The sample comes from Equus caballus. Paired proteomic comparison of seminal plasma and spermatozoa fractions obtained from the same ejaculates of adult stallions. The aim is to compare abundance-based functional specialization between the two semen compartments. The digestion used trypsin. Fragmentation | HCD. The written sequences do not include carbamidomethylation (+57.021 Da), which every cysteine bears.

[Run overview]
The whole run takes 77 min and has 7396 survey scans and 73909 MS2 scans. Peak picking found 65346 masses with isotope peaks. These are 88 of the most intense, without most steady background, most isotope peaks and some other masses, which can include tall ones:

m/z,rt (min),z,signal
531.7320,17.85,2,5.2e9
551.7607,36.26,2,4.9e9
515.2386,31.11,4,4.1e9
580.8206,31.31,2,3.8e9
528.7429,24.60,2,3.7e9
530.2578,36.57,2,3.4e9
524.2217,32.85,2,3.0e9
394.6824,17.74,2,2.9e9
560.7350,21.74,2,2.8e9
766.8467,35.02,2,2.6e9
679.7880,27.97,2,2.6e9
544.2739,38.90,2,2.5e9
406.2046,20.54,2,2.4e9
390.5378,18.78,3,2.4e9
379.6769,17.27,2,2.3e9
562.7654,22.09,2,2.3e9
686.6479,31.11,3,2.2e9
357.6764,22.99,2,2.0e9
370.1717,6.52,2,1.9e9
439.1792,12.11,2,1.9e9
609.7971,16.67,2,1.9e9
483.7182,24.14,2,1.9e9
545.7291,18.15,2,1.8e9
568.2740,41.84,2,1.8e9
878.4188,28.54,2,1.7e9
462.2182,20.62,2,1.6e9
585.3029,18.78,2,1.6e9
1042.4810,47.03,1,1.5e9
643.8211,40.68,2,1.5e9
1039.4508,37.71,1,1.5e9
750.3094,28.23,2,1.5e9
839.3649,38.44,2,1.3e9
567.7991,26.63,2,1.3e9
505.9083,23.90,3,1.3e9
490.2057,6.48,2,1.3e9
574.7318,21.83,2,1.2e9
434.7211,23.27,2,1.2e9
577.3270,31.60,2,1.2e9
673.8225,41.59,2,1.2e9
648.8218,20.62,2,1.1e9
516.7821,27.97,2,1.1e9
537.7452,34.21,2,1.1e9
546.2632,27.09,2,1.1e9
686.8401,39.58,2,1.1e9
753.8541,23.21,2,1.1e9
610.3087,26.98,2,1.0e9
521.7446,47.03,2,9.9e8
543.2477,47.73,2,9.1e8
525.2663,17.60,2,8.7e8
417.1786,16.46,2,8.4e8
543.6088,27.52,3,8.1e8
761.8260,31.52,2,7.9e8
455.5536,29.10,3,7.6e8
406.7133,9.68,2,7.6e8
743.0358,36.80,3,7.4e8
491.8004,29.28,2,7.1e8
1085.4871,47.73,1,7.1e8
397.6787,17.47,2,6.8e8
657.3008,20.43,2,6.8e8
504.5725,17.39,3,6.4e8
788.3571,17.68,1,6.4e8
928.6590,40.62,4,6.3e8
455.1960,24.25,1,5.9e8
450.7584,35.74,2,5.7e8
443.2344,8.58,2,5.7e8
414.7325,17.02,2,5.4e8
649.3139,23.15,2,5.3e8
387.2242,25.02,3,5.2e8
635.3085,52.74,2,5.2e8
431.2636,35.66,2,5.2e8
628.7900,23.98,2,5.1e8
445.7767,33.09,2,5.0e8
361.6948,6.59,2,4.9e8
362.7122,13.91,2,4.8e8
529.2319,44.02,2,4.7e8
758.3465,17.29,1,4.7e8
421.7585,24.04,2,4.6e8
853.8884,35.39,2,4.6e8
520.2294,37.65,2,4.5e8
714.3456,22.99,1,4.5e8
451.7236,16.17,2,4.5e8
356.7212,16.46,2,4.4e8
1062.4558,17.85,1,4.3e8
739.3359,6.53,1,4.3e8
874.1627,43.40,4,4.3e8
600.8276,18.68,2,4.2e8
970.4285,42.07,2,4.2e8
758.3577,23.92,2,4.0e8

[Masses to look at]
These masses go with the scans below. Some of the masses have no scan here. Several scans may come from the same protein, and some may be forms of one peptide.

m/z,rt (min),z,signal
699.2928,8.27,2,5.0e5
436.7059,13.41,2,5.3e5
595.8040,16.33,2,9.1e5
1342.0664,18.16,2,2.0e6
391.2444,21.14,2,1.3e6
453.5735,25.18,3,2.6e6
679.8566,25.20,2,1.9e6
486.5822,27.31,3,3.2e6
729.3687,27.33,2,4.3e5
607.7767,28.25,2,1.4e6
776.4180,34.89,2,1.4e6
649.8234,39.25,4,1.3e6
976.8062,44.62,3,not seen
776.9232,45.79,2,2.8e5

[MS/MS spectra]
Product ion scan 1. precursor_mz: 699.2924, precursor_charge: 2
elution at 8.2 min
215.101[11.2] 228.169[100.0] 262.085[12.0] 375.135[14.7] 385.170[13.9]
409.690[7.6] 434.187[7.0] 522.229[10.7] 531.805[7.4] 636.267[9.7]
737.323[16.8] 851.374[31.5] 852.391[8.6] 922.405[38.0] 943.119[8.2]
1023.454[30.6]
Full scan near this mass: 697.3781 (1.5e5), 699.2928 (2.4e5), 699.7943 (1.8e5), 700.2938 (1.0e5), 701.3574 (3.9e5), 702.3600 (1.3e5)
First choice: VDCTANTNTCNK (0.99)
From: Protein disulfide-isomerase (PDIA3, A0A9L0SBW6)
Fragment ions: 922.405 [y8], 851.374 [y7], 1023.454 [y9], 737.323 [y6], 375.135 [b3], 262.085 [int. CT], 215.101 [b2], 522.229 [y4], 636.267 [y5]

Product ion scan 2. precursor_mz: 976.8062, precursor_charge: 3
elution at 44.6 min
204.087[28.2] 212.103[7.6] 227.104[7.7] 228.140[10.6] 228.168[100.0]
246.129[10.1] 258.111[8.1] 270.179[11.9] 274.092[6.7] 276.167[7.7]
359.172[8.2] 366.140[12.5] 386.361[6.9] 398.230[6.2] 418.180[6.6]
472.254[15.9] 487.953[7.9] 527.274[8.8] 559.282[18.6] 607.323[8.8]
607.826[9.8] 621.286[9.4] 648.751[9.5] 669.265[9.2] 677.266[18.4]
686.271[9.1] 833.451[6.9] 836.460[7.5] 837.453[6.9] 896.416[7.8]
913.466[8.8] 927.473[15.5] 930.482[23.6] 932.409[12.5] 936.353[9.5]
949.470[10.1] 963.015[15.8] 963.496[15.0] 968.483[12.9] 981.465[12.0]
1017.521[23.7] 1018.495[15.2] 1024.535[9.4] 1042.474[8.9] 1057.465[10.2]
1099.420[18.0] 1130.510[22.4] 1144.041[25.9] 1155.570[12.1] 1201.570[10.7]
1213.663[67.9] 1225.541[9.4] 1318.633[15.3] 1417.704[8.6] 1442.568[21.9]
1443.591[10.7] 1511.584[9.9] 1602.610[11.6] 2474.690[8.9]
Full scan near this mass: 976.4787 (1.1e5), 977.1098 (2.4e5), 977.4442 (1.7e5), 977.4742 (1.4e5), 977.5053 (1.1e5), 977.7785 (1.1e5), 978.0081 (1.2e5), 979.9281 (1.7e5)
First choice: GLVQENPEVAVDCVVYMSQHISPAER at M+1 (0.85); alternatively GLVQEN(deam)PEVAVDCVVYMSQHISPAER (0.05)
From: Acetyl-CoA carboxylase 1 (ACACB, F6WVE9)
Fragment ions for the leading candidate: 1144.041 [y20²⁺], 559.282 [y5], 472.254 [y4], 1318.633 [y11], 1155.570 [y10], 981.465 [y17²⁺], 270.179 [b3], 949.470 [b9-NH3], 1024.535 [y9], 527.274 [b5], 1417.704 [y12], 896.416 [y15²⁺]

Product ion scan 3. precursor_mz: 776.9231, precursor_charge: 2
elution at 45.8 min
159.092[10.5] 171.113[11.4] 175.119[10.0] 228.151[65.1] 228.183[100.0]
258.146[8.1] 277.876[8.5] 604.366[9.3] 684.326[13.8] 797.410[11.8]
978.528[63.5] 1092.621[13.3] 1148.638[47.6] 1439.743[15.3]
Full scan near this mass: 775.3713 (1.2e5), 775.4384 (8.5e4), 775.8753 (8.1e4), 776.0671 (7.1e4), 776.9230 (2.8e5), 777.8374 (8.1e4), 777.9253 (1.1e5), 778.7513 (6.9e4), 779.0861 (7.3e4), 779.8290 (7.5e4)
First choice: IGSFGLGEDLLYLR (0.90)
From: Acetyl-CoA carboxylase 1 (ACACB, F6WVE9)
Fragment ions: 978.528 [y8], 1148.638 [y10], 1439.743 [y13], 171.113 [b2], 175.119 [y1], 258.146 [b3]

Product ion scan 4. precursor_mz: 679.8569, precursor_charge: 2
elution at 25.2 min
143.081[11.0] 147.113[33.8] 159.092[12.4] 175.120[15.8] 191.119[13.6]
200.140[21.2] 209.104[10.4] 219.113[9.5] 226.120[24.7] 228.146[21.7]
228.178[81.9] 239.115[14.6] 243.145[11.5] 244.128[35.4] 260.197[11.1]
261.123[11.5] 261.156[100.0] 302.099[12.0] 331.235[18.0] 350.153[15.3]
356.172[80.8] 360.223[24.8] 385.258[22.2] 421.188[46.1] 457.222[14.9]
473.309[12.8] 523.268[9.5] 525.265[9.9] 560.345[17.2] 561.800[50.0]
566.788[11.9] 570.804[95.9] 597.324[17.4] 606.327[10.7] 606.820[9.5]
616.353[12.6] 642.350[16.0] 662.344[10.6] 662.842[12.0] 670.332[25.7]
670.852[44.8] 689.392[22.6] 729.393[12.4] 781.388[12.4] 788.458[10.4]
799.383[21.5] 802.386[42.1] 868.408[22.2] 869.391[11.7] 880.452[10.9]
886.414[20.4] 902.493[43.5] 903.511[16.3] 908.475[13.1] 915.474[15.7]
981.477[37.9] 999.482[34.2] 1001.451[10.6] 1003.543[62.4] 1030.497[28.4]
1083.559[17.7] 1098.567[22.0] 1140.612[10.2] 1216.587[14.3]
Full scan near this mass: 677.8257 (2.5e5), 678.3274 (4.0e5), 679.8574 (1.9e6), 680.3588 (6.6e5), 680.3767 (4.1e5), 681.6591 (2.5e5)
First choice: FAHTNVESLVNK (0.99)
From: Protein disulfide-isomerase (PDIA3, A0A9L0SBW6)
Fragment ions: 261.156 [y2], 570.804 [y10²⁺], 356.172 [b3], 1003.543 [y9], 561.800 [y10-H2O²⁺], 670.852 [prec-H2O²⁺], 902.493 [y8], 981.477 [b9-H2O], 244.128 [y2-NH3], 999.482 [b9], 147.113 [y1], 670.332 [b6], 360.223 [y3], 689.392 [y6], 868.408 [b8-H2O], 1098.567 [b10], 799.383 [b7], 886.414 [b8], 597.324 [y11-H2O²⁺], 560.345 [y5], 457.222 [b4], 239.115 [int. HT], 191.119 [a2], 473.309 [y4], 869.391 [b8-NH3], 243.145 [y2-H2O], 606.327 [y11²⁺], 209.104 [int. AH], 788.458 [y7], 1140.612 [y10], 219.113 [b2]

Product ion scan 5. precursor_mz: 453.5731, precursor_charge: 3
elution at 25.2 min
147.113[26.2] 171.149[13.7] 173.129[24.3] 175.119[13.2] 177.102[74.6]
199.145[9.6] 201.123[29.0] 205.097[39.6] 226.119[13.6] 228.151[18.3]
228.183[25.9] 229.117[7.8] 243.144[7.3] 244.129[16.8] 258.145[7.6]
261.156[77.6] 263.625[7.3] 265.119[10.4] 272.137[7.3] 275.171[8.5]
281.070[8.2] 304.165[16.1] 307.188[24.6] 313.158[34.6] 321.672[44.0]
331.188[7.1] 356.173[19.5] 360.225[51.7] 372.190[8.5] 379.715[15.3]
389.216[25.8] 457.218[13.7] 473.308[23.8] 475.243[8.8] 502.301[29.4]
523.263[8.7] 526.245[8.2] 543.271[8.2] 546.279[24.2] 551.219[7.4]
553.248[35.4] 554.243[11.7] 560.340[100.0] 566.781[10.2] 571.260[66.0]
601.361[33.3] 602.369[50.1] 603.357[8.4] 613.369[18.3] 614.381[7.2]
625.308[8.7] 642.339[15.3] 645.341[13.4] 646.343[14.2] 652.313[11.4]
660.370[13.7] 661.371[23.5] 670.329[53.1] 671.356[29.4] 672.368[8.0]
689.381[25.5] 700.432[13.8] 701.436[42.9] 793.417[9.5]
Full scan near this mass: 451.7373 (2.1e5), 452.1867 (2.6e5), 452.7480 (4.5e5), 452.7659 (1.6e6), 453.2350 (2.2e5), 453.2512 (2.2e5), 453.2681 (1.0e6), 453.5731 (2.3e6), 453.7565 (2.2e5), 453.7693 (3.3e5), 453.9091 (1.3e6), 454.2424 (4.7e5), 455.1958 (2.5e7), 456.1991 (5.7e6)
The same neutral mass as scan 4, in a different charge state and at about the same time. Shared peaks include that scan's b4, b6, y1, y2, y3, y4, y5 and y6.
First choice: FAHTNVESLVNK (0.99)
From: Protein disulfide-isomerase (PDIA3, A0A9L0SBW6)
Fragment ions: 560.340 [y5], 261.156 [y2], 571.260 [b5], 670.329 [b6], 360.225 [y3], 553.248 [b5-H2O], 147.113 [y1], 689.381 [y6], 473.308 [y4], 356.173 [b3], 244.129 [y2-NH3], 642.339 [a6], 457.218 [b4], 652.313 [b6-H2O], 243.144 [y2-H2O]
Likely interfering peptide: GFVVINQK [z=2] - 205.097 [b2], 275.171 [y2], 304.165 [b3], 389.216 [y3], 502.301 [y4], 700.432 [y6]

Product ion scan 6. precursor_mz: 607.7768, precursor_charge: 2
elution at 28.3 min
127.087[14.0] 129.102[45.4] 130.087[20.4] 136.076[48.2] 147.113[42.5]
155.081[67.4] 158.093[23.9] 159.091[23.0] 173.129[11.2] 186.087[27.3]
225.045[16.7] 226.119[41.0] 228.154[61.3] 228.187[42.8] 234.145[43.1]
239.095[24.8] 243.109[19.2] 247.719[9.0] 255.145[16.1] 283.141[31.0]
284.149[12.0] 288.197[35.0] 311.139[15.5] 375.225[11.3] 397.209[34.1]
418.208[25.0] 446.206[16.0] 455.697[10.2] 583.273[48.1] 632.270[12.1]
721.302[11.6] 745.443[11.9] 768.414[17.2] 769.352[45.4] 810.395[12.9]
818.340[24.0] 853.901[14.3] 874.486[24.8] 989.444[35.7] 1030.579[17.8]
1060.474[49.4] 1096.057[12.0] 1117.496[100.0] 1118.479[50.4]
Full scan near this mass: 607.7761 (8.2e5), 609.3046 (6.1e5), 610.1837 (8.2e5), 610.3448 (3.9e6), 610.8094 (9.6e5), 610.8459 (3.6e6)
First choice: PGAGYWGEYSK (0.99)
From: Sphingomyelin phosphodiesterase (SMPD1, F6PH25)
Fragment ions: 1117.496 [y10], 155.081 [b2], 1060.474 [y9], 136.076 [Imm-Y], 583.273 [y5], 129.102 [y1-H2O], 769.352 [y6], 234.145 [y2], 147.113 [y1], 226.119 [b3], 989.444 [y8], 397.209 [y3], 283.141 [b4], 186.087 [int. GAG], 418.208 [a5], 818.340 [b8], 159.091 [Imm-W], 130.087 [y1-NH3], 255.145 [a4], 446.206 [b5], 127.087 [a2]

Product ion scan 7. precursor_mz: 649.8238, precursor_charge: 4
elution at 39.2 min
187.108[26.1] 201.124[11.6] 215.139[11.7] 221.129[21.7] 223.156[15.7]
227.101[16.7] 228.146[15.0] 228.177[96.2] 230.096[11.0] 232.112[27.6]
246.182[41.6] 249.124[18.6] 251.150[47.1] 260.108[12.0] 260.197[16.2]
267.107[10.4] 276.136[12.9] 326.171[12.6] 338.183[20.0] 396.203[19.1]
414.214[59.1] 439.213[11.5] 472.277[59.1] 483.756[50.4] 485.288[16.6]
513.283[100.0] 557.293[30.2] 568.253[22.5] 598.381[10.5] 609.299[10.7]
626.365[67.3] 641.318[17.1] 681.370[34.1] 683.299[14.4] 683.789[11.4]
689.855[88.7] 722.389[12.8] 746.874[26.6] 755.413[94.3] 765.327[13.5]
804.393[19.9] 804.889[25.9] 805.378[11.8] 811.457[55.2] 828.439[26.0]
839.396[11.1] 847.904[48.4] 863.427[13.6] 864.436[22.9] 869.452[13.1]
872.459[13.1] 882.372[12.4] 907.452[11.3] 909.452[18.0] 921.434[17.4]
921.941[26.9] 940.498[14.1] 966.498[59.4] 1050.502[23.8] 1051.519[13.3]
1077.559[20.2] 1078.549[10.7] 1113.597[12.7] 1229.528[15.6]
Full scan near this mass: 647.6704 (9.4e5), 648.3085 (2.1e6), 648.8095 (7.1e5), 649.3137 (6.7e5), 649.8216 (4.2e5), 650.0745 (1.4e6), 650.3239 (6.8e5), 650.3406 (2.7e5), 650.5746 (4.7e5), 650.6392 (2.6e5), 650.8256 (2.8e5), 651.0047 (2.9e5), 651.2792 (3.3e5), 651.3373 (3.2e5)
First choice: HLYVLEFSDNPGFHEPLEPEVK (0.99)
From: Carboxypeptidase N catalytic chain (CPN1, F6WZA8)
Fragment ions: 513.283 [b4], 755.413 [b6], 689.855 [y12²⁺], 626.365 [b5], 414.214 [b3], 472.277 [y4], 811.457 [y7], 847.904 [y15²⁺], 251.150 [b2], 246.182 [y2], 921.941 [y16²⁺+i], 746.874 [y13²⁺], 804.889 [y14²⁺+i], 568.253 [int. PGFHE], 1077.559 [y9], 804.393 [y14²⁺], 396.203 [b3-H2O], 921.434 [y16²⁺], 227.101 [int. EP], 485.288 [a4], 223.156 [a2], 940.498 [y8], 326.171 [int. PEV], 839.396 [y15-NH3²⁺], 267.107 [int. HE]

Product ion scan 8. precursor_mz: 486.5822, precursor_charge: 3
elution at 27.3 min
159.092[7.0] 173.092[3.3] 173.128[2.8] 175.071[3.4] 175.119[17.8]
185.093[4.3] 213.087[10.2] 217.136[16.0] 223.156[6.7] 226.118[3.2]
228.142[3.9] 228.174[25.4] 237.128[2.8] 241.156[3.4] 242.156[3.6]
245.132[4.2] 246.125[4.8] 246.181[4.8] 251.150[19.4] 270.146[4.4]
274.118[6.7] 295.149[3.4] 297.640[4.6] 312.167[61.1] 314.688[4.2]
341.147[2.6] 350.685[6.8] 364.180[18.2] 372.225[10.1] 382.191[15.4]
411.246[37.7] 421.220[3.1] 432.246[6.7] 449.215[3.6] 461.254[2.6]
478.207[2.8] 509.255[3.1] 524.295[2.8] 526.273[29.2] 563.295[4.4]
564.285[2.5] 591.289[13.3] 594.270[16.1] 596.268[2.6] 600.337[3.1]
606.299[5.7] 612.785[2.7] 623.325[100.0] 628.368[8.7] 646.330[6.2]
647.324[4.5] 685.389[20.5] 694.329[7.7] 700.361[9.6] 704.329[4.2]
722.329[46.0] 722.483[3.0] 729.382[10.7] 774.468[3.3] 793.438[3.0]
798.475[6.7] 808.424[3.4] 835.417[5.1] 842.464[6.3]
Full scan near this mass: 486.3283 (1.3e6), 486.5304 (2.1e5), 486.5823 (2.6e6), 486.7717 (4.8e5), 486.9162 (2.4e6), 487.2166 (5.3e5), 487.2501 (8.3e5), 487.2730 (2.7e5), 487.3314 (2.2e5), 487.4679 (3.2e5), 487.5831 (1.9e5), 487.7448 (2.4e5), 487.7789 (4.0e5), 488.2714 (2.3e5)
First choice: HLMPDAGLPDVHR (0.99)
From: Sphingomyelin phosphodiesterase (SMPD1, F6PH25)
Fragment ions: 623.325 [y5], 312.167 [y5²⁺], 722.329 [b7], 411.246 [y3], 526.273 [y4], 251.150 [b2], 364.180 [b3-H2O], 175.119 [y1], 594.270 [b5], 217.136 [int. LM-CO], 382.191 [b3], 213.087 [int. PD], 694.329 [a7], 223.156 [a2], 606.299 [y5-NH3], 835.417 [b8], 297.640 [b5²⁺], 185.093 [int. PD-CO], 245.132 [int. LM], 449.215 [int. PDVH], 295.149 [y2-NH3], 793.438 [y7], 341.147 [int. PDAG]

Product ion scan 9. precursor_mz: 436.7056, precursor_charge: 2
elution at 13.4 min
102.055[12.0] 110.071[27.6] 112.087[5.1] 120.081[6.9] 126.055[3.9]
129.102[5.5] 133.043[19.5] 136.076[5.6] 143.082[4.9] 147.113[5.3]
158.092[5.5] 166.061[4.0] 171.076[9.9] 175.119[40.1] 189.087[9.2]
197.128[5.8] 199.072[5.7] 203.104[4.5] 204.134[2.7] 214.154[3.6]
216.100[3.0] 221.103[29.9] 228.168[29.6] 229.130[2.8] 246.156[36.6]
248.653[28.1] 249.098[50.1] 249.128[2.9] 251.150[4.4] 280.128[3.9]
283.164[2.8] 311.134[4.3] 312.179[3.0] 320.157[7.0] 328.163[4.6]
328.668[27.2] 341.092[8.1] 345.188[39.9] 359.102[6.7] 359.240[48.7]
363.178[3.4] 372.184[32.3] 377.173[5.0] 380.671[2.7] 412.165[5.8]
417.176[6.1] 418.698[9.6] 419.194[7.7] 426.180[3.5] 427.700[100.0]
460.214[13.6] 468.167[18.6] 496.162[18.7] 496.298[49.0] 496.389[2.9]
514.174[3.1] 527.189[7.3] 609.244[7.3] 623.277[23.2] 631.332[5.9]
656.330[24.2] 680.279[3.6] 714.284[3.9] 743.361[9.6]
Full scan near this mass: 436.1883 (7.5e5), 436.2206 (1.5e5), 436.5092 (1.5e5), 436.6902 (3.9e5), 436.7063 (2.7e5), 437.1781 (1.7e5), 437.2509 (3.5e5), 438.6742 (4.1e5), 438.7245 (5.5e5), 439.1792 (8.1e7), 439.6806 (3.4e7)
First choice: TDCALHR (0.85); alternatively another sequence or form (0.15)
From: Amyloid beta protein binding family B member 2 (APBB2, A0A3Q2I6G2)
Fragment ions: 427.700 [prec-H2O²⁺], 496.298 [y4], 175.119 [y1], 248.653 [y4²⁺], 110.071 [Imm-H], 328.668 [y5²⁺], 656.330 [y5], 133.043 [Imm-C(cam)], 189.087 [a2], 320.157 [y5-NH3²⁺], 359.102 [b3-H2O], 199.072 [b2-H2O], 158.092 [y1-NH3], 112.087 [Imm-R-NH3], 377.173 [y6-H2O²⁺], 680.279 [b6-H2O], 312.179 [y2]

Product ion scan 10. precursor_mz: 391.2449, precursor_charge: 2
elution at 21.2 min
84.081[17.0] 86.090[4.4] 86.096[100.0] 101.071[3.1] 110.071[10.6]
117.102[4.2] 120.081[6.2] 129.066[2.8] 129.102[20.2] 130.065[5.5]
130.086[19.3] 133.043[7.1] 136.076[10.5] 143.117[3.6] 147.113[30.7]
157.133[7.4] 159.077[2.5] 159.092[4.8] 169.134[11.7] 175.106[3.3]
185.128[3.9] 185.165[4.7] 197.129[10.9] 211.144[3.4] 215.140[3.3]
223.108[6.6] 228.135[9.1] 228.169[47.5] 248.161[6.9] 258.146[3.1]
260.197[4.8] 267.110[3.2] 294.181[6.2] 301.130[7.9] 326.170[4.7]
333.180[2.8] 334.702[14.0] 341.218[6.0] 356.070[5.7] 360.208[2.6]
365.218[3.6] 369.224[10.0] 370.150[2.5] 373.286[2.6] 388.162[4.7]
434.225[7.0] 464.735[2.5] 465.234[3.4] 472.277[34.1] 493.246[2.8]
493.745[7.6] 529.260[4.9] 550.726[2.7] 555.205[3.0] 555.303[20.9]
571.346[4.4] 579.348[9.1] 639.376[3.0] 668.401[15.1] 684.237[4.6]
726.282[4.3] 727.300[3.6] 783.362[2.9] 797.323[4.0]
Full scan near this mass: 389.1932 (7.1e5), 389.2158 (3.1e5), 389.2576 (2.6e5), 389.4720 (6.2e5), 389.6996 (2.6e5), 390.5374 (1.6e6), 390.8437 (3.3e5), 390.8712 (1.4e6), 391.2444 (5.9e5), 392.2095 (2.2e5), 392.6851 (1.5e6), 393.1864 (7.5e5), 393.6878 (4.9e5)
First choice: IPVPVEK (0.90)
From: Acetyl-CoA carboxylase 1 (ACACB, F6WVE9)
Fragment ions: 86.096 [Imm-L/I], 472.277 [y4], 147.113 [y1], 129.102 [y1-H2O], 130.086 [y1-NH3], 84.081 [Imm-K-NH3], 668.401 [y6], 334.702 [y6²⁺], 294.181 [int. PVP], 326.170 [int. PVE], 571.346 [y5], 211.144 [b2], 258.146 [y2-H2O]

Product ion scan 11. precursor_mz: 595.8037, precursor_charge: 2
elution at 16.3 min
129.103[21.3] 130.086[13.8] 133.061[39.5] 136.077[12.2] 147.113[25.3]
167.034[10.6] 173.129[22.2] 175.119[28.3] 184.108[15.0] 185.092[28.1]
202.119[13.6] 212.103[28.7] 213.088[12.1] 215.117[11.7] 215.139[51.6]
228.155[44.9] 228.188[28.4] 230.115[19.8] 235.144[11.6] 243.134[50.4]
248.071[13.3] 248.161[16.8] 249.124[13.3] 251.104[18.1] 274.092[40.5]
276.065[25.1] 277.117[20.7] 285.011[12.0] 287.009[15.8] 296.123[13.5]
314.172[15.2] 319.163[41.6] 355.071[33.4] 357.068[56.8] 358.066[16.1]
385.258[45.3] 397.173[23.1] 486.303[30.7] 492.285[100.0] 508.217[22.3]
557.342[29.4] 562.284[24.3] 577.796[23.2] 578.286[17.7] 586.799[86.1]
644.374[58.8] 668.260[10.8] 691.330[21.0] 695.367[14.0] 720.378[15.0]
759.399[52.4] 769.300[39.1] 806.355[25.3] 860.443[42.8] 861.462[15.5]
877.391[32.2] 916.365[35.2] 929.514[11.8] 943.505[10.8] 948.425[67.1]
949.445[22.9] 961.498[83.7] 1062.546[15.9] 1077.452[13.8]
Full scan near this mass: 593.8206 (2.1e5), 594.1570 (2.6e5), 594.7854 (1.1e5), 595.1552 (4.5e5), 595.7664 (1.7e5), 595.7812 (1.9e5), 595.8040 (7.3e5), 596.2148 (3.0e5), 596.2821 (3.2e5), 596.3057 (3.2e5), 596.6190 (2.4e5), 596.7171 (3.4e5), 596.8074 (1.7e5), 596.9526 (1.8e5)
First choice: QTTTDSATPIR (0.99)
From: Acetyl-CoA carboxylase 1 (ACACB, F6WVE9)
Fragment ions: 586.799 [prec-H2O²⁺], 961.498 [y9], 644.374 [y6], 759.399 [y7], 385.258 [y3], 860.443 [y8], 486.303 [y4], 557.342 [y5], 212.103 [b2-H2O], 175.119 [y1], 806.355 [b8], 230.115 [b2], 1062.546 [y10], 202.119 [a2], 213.088 [b2-NH3]

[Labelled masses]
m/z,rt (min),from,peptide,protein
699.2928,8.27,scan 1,VDCTANTNTCNK,PDIA3
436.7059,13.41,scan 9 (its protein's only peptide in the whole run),TDCALHR,APBB2 (rests on one peptide)
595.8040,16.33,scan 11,QTTTDSATPIR,ACACB
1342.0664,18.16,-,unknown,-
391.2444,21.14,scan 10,IPVPVEK,ACACB
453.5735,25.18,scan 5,FAHTNVESLVNK,PDIA3
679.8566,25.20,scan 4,FAHTNVESLVNK,PDIA3
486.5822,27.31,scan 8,HLMPDAGLPDVHR,SMPD1
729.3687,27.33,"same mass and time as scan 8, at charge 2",HLMPDAGLPDVHR,SMPD1
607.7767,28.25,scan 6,PGAGYWGEYSK,SMPD1
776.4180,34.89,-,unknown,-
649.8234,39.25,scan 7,HLYVLEFSDNPGFHEPLEPEVK,CPN1
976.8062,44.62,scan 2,GLVQENPEVAVDCVVYMSQHISPAER at M+1,ACACB
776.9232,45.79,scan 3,IGSFGLGEDLLYLR,ACACB

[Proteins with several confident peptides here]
- Scans 1, 4 and 5: 2 peptides of Protein disulfide-isomerase (PDIA3, A0A9L0SBW6). These scans cover residues 83-94 and 184-195 of its 512 residues.
- Scans 2, 3, 10 and 11: 4 peptides of Acetyl-CoA carboxylase 1 (ACACB, F6WVE9). These scans cover residues 1048-1054, 1633-1643, 1794-1807 and 2412-2437 of its 2453 residues.
- Scans 6 and 8: 2 peptides of Sphingomyelin phosphodiesterase (SMPD1, F6PH25). These scans cover residues 434-444 and 804-816 of its 824 residues.